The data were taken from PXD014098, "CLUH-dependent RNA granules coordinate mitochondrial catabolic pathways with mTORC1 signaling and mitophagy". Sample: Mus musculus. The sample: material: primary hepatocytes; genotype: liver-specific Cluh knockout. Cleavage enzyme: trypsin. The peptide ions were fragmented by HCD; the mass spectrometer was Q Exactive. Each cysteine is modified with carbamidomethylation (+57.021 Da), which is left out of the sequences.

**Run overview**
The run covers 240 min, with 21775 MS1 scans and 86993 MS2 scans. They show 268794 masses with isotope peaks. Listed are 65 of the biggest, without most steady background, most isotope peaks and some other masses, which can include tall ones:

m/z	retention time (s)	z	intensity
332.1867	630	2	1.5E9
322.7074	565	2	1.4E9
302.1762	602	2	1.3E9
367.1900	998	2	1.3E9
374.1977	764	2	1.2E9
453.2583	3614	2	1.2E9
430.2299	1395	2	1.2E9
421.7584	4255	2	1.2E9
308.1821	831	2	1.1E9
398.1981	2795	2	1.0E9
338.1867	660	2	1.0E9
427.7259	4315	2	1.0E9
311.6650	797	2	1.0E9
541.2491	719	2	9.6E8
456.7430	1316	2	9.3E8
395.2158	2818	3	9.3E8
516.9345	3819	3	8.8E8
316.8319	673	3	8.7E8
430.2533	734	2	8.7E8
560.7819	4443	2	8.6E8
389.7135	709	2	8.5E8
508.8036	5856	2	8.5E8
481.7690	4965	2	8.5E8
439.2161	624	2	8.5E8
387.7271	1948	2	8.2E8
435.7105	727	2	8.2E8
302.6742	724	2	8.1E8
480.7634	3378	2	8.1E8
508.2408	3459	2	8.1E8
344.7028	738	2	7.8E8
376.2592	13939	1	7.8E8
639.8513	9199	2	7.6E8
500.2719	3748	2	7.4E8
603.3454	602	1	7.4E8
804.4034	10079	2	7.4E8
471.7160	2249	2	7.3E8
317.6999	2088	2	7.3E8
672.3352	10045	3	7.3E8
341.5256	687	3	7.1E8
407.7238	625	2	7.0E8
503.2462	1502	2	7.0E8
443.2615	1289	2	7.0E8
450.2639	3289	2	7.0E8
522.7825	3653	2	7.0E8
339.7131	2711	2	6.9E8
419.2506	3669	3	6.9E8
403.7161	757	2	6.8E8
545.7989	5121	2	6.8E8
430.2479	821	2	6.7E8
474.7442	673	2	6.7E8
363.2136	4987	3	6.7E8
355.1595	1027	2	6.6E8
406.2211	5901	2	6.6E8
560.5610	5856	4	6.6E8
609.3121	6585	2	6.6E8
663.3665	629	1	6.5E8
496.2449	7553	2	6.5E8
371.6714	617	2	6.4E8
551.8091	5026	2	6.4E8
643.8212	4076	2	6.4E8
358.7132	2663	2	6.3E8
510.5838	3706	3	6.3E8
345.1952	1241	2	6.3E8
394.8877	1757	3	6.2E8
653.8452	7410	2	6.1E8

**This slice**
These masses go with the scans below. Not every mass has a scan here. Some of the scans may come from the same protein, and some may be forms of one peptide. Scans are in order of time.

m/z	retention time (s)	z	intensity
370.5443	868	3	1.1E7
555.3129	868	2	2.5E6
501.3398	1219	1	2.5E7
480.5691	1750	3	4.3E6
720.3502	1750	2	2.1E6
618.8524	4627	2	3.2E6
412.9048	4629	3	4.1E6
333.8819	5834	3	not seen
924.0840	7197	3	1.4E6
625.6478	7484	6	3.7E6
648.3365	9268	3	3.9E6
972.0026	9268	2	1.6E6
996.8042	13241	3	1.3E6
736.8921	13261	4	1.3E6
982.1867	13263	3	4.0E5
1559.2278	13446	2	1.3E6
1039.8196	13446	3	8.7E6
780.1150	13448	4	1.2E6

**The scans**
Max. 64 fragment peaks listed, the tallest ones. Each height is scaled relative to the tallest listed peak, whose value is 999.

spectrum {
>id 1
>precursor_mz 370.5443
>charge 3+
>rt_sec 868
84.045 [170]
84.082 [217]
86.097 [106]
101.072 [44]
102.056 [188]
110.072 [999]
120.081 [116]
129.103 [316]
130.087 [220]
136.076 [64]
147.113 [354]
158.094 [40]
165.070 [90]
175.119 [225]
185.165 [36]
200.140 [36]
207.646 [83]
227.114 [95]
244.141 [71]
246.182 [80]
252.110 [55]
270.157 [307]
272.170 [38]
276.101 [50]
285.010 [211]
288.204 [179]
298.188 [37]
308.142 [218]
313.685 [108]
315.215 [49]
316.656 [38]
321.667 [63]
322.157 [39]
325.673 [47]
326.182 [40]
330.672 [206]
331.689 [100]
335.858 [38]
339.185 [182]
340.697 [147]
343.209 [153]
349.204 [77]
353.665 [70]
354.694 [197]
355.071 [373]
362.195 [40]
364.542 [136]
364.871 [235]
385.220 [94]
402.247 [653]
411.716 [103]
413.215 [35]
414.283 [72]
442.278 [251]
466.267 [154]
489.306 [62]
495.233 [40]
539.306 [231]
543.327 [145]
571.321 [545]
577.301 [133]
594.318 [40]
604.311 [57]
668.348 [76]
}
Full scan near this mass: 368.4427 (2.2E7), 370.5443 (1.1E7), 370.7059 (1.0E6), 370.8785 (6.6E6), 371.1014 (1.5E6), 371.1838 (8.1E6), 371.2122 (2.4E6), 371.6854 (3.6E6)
What each peak is: 175.119 y1 | 288.204 y2 | 402.247 y3 | 539.306 y4 | 270.157 y4^2 | 668.348 y5 | 244.141 b2 | 343.209 b3 | 442.278 b4 | 571.321 b5 | 354.694 b6^2 | 411.716 b7^2 | 158.094 y1-NH3 | 385.220 y3-NH3 | 325.673 y5-H2O^2 | 227.114 b2-NH3 | 326.182 b3-NH3 | 315.215 a3 | 414.283 a4 | 543.327 a5 | 364.542 parent-H2O^3 | 364.871 parent-NH3^3 | 252.110 internal-HN | 84.045 immonium E-H2O | 86.097 immonium L/I | 102.056 immonium E | 110.072 immonium H
Rank 1: SRVVEHNIR (99%)
Protein: 26S proteasome non-ATPase regulatory subunit 12 (Psmd12, Q9D8W5)

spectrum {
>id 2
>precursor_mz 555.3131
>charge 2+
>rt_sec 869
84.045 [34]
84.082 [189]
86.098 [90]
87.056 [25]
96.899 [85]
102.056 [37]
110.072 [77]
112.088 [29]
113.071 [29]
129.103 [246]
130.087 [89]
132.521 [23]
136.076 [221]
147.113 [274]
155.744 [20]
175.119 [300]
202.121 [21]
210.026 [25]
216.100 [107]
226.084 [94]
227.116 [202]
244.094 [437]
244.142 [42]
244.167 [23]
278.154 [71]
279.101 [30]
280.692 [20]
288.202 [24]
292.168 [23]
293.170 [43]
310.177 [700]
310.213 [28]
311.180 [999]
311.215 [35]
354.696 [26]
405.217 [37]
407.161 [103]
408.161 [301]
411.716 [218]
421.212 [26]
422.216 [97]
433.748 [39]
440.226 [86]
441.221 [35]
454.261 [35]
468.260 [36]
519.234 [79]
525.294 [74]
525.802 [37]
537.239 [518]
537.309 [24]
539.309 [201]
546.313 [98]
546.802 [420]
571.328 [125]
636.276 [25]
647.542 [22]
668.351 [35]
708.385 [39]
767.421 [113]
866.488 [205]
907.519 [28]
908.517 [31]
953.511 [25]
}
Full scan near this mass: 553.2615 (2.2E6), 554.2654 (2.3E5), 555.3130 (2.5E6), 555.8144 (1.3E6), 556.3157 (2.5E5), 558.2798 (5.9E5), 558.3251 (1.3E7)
Same neutral mass as scan 1, at another charge and at about the same time. Recurring here: scan 1's b2, b5, b6^2, b7^2, y1, y2, y4 and y5.
What each peak is: 175.119 y1 | 288.202 y2 | 539.309 y4 | 668.351 y5 | 767.421 y6 | 866.488 y7 | 433.748 y7^2 | 244.142 b2 | 571.328 b5 | 708.385 b6 | 354.696 b6^2 | 411.716 b7^2 | 468.260 b8^2 | 227.116 b2-NH3 | 546.313 parent-H2O^2 | 546.802 parent-NH3^2 | 84.045 immonium E-H2O | 86.098 immonium L/I | 87.056 immonium N | 102.056 immonium E | 110.072 immonium H | 112.088 immonium R-NH3
Rank 1: SRVVEHNIR (99%)
Protein: 26S proteasome non-ATPase regulatory subunit 12 (Psmd12, Q9D8W5)

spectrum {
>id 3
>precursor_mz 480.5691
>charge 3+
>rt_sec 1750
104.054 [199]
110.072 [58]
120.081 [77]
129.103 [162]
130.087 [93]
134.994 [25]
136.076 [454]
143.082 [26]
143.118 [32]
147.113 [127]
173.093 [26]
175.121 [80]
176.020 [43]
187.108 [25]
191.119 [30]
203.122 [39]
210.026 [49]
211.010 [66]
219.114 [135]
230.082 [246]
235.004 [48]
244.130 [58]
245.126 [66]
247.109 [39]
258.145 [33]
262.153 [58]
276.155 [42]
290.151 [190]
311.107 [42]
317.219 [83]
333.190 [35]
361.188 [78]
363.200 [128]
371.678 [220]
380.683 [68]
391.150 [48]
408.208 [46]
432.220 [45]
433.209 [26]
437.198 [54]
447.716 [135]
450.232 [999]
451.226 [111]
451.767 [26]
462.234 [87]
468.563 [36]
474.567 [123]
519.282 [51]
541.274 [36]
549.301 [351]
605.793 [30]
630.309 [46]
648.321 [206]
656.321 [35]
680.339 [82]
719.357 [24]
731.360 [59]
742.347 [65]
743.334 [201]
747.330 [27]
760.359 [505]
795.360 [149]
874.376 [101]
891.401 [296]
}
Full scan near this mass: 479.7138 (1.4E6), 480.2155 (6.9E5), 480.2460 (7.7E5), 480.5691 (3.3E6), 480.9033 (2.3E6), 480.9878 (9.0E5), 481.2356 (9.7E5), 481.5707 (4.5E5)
What each peak is: 175.121 y1 | 262.153 y2 | 363.200 y3 | 450.232 y4 | 549.301 y5 | 680.339 y6 | 795.360 y7 | 605.793 y11^2 | 656.321 y12^2 | 760.359 b7 | 380.683 b7^2 | 891.401 b8 | 245.126 y2-NH3 | 432.220 y4-H2O | 433.209 y4-NH3 | 541.274 b5-NH3 | 742.347 b7-H2O | 743.334 b7-NH3 | 371.678 b7-H2O^2 | 874.376 b8-NH3 | 437.198 b8-H2O^2 | 474.567 parent-H2O^3 | 173.093 internal-TA | 187.108 internal-VS | 104.054 immonium M
Rank 1: QTRTASDMVSTSR (99%)
Protein: 26S proteasome non-ATPase regulatory subunit 12 (Psmd12, Q9D8W5)

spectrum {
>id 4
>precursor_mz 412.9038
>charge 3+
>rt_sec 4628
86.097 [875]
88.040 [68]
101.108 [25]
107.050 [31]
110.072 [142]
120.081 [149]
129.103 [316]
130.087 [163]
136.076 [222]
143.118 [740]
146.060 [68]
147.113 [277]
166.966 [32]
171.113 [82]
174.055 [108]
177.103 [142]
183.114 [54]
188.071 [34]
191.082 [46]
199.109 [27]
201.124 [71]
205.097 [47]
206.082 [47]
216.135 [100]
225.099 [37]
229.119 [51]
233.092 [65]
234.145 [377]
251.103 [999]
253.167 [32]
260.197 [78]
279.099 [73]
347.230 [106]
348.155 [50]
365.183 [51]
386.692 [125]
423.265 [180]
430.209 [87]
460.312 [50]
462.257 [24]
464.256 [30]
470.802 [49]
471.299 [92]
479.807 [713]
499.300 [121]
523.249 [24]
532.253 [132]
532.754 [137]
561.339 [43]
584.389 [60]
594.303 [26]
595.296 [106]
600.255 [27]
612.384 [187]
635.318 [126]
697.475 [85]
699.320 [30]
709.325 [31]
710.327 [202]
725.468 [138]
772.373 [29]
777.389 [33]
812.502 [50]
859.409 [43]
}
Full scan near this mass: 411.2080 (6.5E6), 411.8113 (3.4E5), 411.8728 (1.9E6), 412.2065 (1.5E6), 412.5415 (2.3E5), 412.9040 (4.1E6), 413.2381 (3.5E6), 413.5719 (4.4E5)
What each peak is: 147.113 y1 | 234.145 y2 | 347.230 y3 | 460.312 y4 | 423.265 y7^2 | 479.807 y8^2 | 561.339 y9^2 | 279.099 b2 | 777.389 b6 | 129.103 y1-H2O | 130.087 y1-NH3 | 216.135 y2-H2O | 470.802 y8-H2O^2 | 88.040 a1 | 251.103 a2 | 183.114 internal-IS-H2O | 201.124 internal-IS | 499.300 internal-IRTQ | 86.097 immonium L/I | 101.108 immonium K | 136.076 immonium Y
Rank 1: DYIRTQIISK (99%)
Protein: 26S proteasome non-ATPase regulatory subunit 12 (Psmd12, Q9D8W5)

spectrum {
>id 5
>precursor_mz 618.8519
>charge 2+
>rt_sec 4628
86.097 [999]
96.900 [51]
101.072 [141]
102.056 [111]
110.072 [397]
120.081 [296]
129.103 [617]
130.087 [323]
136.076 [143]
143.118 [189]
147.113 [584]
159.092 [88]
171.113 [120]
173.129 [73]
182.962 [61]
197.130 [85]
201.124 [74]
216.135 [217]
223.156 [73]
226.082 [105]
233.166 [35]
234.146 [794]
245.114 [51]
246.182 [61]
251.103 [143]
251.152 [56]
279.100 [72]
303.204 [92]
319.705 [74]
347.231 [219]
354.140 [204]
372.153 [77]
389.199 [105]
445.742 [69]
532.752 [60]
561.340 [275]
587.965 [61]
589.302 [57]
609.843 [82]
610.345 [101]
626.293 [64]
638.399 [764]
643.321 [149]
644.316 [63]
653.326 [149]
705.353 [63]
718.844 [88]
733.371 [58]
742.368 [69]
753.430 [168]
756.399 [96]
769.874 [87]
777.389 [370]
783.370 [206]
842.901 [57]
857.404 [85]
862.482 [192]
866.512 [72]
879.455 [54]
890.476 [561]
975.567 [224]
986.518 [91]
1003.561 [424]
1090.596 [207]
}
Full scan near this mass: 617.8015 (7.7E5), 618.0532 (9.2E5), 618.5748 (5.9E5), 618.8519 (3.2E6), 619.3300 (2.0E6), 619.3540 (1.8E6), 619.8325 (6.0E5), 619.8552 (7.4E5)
The same neutral mass as scan 4, in a different charge state and at about the same time. Recurring here: scan 4's b2, b6, y1, y2, y3 and y9^2.
What each peak is: 147.113 y1 | 234.146 y2 | 347.231 y3 | 561.340 y9^2 | 279.100 b2 | 777.389 b6 | 389.199 b6^2 | 890.476 b7 | 445.742 b7^2 | 1003.561 b8 | 1090.596 b9 | 129.103 y1-H2O | 130.087 y1-NH3 | 216.135 y2-H2O | 251.103 a2 | 862.482 a7 | 975.567 a8 | 609.843 parent-H2O^2 | 610.345 parent-NH3^2 | 173.129 internal-IS-CO | 201.124 internal-IS | 86.097 immonium L/I | 101.072 immonium Q | 136.076 immonium Y
Rank 1: DYIRTQIISK (99%)
Protein: 26S proteasome non-ATPase regulatory subunit 12 (Psmd12, Q9D8W5)

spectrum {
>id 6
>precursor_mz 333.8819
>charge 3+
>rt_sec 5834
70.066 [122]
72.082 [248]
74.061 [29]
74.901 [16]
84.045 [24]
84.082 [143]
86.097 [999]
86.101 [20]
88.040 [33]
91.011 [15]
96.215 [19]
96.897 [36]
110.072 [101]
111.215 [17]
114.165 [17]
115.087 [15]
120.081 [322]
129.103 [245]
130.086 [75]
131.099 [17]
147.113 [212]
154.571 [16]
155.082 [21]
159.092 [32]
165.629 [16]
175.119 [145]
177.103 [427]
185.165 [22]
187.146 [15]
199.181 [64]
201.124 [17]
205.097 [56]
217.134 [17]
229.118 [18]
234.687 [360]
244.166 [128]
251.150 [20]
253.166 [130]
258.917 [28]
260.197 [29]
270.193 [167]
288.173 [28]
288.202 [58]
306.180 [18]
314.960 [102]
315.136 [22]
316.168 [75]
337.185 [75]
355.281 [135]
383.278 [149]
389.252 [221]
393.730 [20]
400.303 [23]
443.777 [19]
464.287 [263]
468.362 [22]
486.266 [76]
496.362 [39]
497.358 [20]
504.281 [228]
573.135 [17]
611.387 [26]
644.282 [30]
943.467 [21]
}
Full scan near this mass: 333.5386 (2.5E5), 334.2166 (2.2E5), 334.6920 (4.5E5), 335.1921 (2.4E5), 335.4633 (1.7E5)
What each peak is: 175.119 y1 | 288.202 y2 | 389.252 y3 | 504.281 y4 | 443.777 y7^2 | 270.193 b2 | 383.278 b3 | 496.362 b4 | 611.387 b5 | 486.266 y4-H2O | 253.166 b2-NH3 | 355.281 a3 | 74.061 immonium T | 86.097 immonium L/I | 88.040 immonium D
Rank 1: LRLIDTLR (99%)
Protein: 26S proteasome non-ATPase regulatory subunit 12 (Psmd12, Q9D8W5)

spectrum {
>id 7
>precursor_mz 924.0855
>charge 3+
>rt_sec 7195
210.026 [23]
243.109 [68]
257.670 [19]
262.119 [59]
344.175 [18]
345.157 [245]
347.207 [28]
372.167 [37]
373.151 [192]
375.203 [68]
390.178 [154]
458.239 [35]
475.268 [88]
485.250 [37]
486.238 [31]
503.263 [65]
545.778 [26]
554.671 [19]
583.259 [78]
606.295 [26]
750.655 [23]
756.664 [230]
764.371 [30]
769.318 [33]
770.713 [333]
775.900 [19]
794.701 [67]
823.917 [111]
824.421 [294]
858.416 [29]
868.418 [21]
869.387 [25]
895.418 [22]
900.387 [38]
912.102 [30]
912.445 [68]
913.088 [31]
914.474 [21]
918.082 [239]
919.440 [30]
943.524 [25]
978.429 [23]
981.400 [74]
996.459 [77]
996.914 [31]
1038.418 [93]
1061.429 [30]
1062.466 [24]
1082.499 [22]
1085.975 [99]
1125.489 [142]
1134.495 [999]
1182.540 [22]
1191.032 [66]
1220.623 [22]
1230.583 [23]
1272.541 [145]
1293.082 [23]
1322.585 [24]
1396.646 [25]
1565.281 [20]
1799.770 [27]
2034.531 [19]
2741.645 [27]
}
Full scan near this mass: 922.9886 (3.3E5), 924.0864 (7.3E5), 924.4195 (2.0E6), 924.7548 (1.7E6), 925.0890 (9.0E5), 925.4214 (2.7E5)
What each peak is: 583.259 y4 | 769.318 y6 | 981.400 y8 | 1038.418 y9 | 1272.541 y11 | 1799.770 y16 | 900.387 y16^2 | 1085.975 y21^2 | 1134.495 y22^2 | 1191.032 y23^2 | 1293.082 y25^2 | 243.109 b3 | 390.178 b4 | 503.263 b5 | 858.416 b10 | 895.418 b19^2 | 1125.489 y22-H2O^2 | 1182.540 y23-NH3^2 | 372.167 b4-H2O | 373.151 b4-NH3 | 485.250 b5-H2O | 486.238 b5-NH3 | 545.778 b12-H2O^2 | 475.268 a5 | 918.082 parent-H2O^3 | 262.119 internal-GGF | 375.203 internal-GGFL
Rank 1: QGGFLPGGGSLHSAMTPHGPDADCFEK (90%)
Protein: Homogentisate 1,2-dioxygenase (Hgd, O09173)

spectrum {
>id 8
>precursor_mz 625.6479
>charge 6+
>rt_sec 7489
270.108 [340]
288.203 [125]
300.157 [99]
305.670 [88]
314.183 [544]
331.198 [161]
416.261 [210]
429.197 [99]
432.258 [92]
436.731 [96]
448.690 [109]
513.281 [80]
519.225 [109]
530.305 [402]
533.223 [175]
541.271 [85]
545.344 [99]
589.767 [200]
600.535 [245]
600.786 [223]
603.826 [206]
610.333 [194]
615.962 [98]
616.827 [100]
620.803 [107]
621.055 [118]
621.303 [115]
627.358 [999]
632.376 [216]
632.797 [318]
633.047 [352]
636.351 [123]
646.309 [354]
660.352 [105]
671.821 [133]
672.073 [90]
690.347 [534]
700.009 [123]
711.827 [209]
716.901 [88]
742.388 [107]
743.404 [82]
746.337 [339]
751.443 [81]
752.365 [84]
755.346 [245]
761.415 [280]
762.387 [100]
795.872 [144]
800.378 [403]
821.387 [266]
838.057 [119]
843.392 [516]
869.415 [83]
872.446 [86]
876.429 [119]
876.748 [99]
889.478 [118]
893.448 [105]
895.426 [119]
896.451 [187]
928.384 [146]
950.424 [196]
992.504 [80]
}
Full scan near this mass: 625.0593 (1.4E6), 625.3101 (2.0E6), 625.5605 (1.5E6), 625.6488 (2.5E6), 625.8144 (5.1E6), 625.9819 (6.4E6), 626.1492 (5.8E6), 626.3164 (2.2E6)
What each peak is: 288.203 y2 | 416.261 y3 | 530.305 y4 | 627.358 y5 | 314.183 y5^2 | 742.388 y6 | 513.281 y4-NH3 | 610.333 y5-NH3 | 305.670 y5-NH3^2 | 270.108 internal-GPD | 636.351 internal-PSVSHK
Rank 1: ILPSVSHKPFESIDQGHVTHNWDEVGPDPNQLR (60%)
Protein: Homogentisate 1,2-dioxygenase (Hgd, O09173), if the peptide is right
Likely also present: YERDSNYHLLMSVQESLERK, charge 4, m/z 625.06; its peaks: 432.258 y3 | 545.344 y4 | 632.376 y5 | 761.415 y6 | 889.478 y7 | 928.384 b7

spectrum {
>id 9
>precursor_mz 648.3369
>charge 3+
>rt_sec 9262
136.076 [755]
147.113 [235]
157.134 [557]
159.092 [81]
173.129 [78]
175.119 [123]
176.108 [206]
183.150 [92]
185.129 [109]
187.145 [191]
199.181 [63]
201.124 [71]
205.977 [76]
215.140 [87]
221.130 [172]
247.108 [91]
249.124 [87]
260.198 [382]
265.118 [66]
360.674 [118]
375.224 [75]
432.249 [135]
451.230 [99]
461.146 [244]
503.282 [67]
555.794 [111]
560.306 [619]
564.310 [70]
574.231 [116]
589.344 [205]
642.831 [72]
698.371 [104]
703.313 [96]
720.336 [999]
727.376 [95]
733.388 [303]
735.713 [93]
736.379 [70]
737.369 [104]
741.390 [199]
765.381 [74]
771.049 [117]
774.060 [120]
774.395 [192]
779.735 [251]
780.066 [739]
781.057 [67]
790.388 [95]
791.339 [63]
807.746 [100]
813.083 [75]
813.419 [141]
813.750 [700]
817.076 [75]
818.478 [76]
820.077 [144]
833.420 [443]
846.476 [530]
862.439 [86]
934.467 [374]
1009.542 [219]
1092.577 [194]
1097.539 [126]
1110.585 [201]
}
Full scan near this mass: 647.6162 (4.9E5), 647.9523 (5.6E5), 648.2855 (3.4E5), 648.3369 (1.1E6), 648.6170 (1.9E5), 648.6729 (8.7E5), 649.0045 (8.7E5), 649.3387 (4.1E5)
What each peak is: 147.113 y1 | 260.198 y2 | 375.224 y3 | 432.249 y4 | 503.282 y5 | 560.306 y6 | 720.336 y7 | 360.674 y7^2 | 833.420 y8 | 934.467 y9 | 1097.539 y10 | 727.376 y14^2 | 589.344 b5 | 733.388 b7 | 846.476 b8 | 1009.542 b9 | 1110.585 b10 | 555.794 b10^2 | 703.313 y7-NH3 | 1092.577 b10-H2O | 818.478 a8 | 187.145 internal-TL-CO | 215.140 internal-TL | 247.108 internal-YT-H2O | 265.118 internal-YT | 136.076 immonium Y
Rank 1: KVDFVSGLYTLCGAGDIK (99%)
Protein: Homogentisate 1,2-dioxygenase (Hgd, O09173)

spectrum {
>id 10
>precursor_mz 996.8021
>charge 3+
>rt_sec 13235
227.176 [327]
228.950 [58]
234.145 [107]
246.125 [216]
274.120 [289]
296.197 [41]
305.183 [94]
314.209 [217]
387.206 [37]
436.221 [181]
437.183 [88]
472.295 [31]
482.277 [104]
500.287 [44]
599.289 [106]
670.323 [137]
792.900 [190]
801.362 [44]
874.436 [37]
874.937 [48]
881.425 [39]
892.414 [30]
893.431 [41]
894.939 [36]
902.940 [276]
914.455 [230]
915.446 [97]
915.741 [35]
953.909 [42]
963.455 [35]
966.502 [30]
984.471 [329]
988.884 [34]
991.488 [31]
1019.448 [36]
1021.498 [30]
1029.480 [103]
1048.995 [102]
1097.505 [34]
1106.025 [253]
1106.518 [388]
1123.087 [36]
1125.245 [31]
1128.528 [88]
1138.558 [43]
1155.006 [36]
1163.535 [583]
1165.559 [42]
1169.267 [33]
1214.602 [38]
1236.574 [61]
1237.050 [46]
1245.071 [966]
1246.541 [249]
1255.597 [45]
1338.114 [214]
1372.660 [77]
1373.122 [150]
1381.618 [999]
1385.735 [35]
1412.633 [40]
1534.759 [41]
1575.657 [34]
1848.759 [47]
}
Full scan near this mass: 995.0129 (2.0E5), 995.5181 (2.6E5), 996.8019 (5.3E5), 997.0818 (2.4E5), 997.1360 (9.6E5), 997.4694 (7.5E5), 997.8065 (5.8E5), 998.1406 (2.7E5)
What each peak is: 234.145 y2 | 305.183 y3 | 436.221 y4 | 599.289 y5 | 670.323 y6 | 801.362 y7 | 914.455 y8 | 1029.480 y9 | 1128.528 y10 | 792.900 y14^2 | 874.436 y15^2 | 902.940 y16^2 | 984.471 y17^2 | 1048.995 y18^2 | 1106.025 y19^2 | 1163.535 y20^2 | 1245.071 y21^2 | 1338.114 y22^2 | 1381.618 y23^2 | 227.176 b2 | 314.209 b3 | 500.287 b4 | 892.414 b7 | 1097.505 y19-NH3^2 | 1155.006 y20-NH3^2 | 1373.122 y23-NH3^2 | 296.197 b3-H2O | 482.277 b4-H2O | 1412.633 b24-H2O^2 | 472.295 a4 | 246.125 internal-SW-CO | 274.120 internal-SW | 387.206 internal-ISW | 437.183 internal-SWY | 874.937 y15^2+i | 1106.518 y19^2+i
Rank 1: LISWYDNEYGYSNRVVDLMAYMASK (99%)
Protein: Glyceraldehyde-3-phosphate dehydrogenase (Gapdh, P16858)

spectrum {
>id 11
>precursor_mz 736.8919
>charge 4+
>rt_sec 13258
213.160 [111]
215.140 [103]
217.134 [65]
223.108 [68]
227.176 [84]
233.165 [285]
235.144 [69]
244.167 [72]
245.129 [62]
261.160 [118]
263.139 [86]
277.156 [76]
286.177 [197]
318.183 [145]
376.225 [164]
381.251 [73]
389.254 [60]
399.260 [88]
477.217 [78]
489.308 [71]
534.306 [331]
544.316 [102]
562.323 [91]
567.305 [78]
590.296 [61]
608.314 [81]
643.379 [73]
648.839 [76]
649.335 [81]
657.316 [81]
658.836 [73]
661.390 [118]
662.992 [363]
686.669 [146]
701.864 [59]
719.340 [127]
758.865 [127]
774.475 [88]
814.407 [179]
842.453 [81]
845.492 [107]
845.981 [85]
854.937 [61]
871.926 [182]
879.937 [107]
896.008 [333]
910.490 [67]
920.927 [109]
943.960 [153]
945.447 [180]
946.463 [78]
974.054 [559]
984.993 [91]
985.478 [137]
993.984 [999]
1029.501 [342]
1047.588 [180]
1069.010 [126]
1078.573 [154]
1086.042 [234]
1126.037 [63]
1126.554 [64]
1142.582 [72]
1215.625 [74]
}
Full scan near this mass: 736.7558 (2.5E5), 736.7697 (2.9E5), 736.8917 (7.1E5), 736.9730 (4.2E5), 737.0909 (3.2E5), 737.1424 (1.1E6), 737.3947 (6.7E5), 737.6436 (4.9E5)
What each peak is: 842.453 y7 | 814.407 y14^2 | 871.926 y15^2 | 945.447 y16^2 | 993.984 y17^2 | 662.992 y17^3 | 1029.501 y18^2 | 686.669 y18^3 | 1086.042 y19^2 | 1142.582 y20^2 | 286.177 b3 | 399.260 b4 | 562.323 b5 | 661.390 b6 | 774.475 b7 | 985.478 y17-NH3^2 | 381.251 b4-H2O | 544.316 b5-H2O | 643.379 b6-H2O | 213.160 internal-VL | 217.134 internal-PF-CO | 227.176 internal-IL | 235.144 internal-YV-CO | 245.129 internal-PF | 263.139 internal-YV | 277.156 internal-LY | 376.225 internal-VLY | 489.308 internal-LYVI
Rank 1: SVVLYVILAPFDNEQSDLVHRISSDK (90%)
Protein: 26S proteasome non-ATPase regulatory subunit 12 (Psmd12, Q9D8W5)

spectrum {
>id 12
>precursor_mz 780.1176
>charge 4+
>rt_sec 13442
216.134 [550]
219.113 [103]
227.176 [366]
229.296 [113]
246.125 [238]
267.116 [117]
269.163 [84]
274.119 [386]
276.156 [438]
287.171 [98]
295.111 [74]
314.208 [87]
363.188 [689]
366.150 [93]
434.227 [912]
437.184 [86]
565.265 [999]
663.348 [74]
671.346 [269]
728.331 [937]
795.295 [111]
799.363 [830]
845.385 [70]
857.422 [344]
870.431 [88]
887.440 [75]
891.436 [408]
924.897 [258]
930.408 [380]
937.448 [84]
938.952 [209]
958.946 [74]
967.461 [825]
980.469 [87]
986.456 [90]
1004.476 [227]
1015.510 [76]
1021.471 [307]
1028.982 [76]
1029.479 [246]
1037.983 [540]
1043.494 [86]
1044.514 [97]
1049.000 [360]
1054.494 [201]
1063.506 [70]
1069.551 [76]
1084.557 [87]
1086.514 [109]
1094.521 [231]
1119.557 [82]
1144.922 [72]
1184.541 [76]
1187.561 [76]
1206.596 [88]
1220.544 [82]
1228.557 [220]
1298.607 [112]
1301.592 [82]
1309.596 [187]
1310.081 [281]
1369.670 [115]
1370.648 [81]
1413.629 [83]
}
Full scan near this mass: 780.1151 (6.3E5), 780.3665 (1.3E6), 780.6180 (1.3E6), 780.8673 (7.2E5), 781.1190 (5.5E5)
Compared with scan 10, the neutral mass is about 129.06 Da heavier. Recurring here: that scan's b2 and b3. Shifted by that mass: scan 10's b7 to 1021.471 (b8 here), y4 to 565.265 (y5 here), y5 to 728.331 (y6 here), y6 to 799.363 (y7 here), y7 to 930.408 (y8 here).
What each peak is: 276.156 y2 | 363.188 y3 | 434.227 y4 | 565.265 y5 | 728.331 y6 | 799.363 y7 | 930.408 y8 | 1043.494 y9 | 857.422 y15^2 | 938.952 y16^2 | 967.461 y17^2 | 1049.000 y18^2 | 1309.596 y22^2 | 227.176 b2 | 314.208 b3 | 663.348 b5 | 1021.471 b8 | 1184.541 b9 | 980.469 b16^2 | 1037.983 b17^2 | 1094.521 b18^2 | 958.946 y17-NH3^2 | 1028.982 b17-H2O^2 | 1029.479 b17-NH3^2 | 216.134 internal-SK | 246.125 internal-SW-CO | 267.116 internal-YM-CO | 269.163 internal-ASK-H2O | 274.119 internal-SW | 287.171 internal-ASK | 295.111 internal-YM | 366.150 internal-MAY | 437.184 internal-SWY
Rank 1: LISWYDNEYGYSNRVVDLMAYMASKE (99%)
Protein: Glyceraldehyde-3-phosphate dehydrogenase (Gapdh, P16858)

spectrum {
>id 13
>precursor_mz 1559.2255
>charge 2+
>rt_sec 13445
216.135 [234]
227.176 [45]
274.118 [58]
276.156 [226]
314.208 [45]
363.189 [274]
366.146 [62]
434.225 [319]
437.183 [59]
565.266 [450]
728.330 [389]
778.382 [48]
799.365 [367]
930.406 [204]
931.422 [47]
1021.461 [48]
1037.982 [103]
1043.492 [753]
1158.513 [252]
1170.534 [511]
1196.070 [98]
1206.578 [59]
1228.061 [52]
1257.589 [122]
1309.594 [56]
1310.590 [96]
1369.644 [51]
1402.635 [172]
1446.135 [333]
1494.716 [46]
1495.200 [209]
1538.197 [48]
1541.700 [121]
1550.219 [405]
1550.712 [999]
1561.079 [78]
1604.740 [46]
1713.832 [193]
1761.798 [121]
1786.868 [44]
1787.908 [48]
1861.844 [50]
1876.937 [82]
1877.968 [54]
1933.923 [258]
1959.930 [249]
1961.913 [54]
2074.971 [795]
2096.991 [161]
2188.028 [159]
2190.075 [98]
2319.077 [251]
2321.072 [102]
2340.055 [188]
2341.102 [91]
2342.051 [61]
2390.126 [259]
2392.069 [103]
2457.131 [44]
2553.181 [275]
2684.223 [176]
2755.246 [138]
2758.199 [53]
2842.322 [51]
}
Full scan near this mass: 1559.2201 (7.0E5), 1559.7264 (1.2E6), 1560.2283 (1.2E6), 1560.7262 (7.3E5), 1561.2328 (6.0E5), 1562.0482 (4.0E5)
Same neutral mass as scan 12, at another charge and at about the same time. The peaks in common include that scan's y3, y4, y5, y6, y7, y8, y9 and y22^2.
What each peak is: 276.156 y2 | 363.189 y3 | 434.225 y4 | 565.266 y5 | 728.330 y6 | 799.365 y7 | 930.406 y8 | 1043.492 y9 | 1158.513 y10 | 1257.589 y11 | 1713.832 y15 | 1933.923 y17 | 2096.991 y18 | 2340.055 y20 | 1170.534 y20^2 | 1228.061 y21^2 | 1309.594 y22^2 | 1402.635 y23^2 | 1446.135 y24^2 | 227.176 b2 | 314.208 b3 | 778.382 b6 | 1021.461 b8 | 1761.798 b14 | 1959.930 b16 | 2074.971 b17 | 1037.982 b17^2 | 2188.028 b18 | 2319.077 b19 | 2390.126 b20 | 2553.181 b21 | 2684.223 b22 | 2755.246 b23 | 2842.322 b24 | 1550.219 parent-H2O^2 | 1550.712 parent-NH3^2 | 216.135 internal-SK | 274.118 internal-SW | 437.183 internal-SWY
Rank 1: LISWYDNEYGYSNRVVDLMAYMASKE (99%)
Protein: Glyceraldehyde-3-phosphate dehydrogenase (Gapdh, P16858)

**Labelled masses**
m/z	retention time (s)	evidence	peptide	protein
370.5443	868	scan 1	SRVVEHNIR	Psmd12
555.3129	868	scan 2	SRVVEHNIR	Psmd12
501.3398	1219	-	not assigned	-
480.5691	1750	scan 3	QTRTASDMVSTSR	Psmd12
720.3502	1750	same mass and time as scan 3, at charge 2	QTRTASDMVSTSR	Psmd12
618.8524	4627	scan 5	DYIRTQIISK	Psmd12
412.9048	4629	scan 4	DYIRTQIISK	Psmd12
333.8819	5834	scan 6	LRLIDTLR	Psmd12
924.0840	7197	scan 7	QGGFLPGGGSLHSAMTPHGPDADCFEK	Hgd
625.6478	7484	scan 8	ILPSVSHKPFESIDQGHVTHNWDEVGPDPNQLR (uncertain)	Hgd, if the peptide is right
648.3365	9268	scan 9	KVDFVSGLYTLCGAGDIK	Hgd
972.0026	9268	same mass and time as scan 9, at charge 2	KVDFVSGLYTLCGAGDIK	Hgd
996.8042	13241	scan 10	LISWYDNEYGYSNRVVDLMAYMASK	Gapdh
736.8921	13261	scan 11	SVVLYVILAPFDNEQSDLVHRISSDK	Psmd12
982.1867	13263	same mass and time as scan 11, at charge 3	SVVLYVILAPFDNEQSDLVHRISSDK	Psmd12
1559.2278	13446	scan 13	LISWYDNEYGYSNRVVDLMAYMASKE	Gapdh
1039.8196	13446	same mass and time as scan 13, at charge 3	LISWYDNEYGYSNRVVDLMAYMASKE	Gapdh
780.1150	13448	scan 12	LISWYDNEYGYSNRVVDLMAYMASKE	Gapdh

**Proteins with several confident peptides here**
- Scans 1, 2, 3, 4, 5, 6 and 11: 5 peptides of 26S proteasome non-ATPase regulatory subunit 12 (Psmd12, Q9D8W5). These scans cover residues 53-65, 122-129, 198-207, 269-294 and 356-364 of its 456 residues.
- Scans 7 and 9: 2 peptides of Homogentisate 1,2-dioxygenase (Hgd, O09173). These scans cover residues 109-126 and 354-380 of its 445 residues. Scan 8 may belong here too.
- Scans 10, 12 and 13: 2 peptides of Glyceraldehyde-3-phosphate dehydrogenase (Gapdh, P16858). These scans cover residues 308-333 of its 333 residues.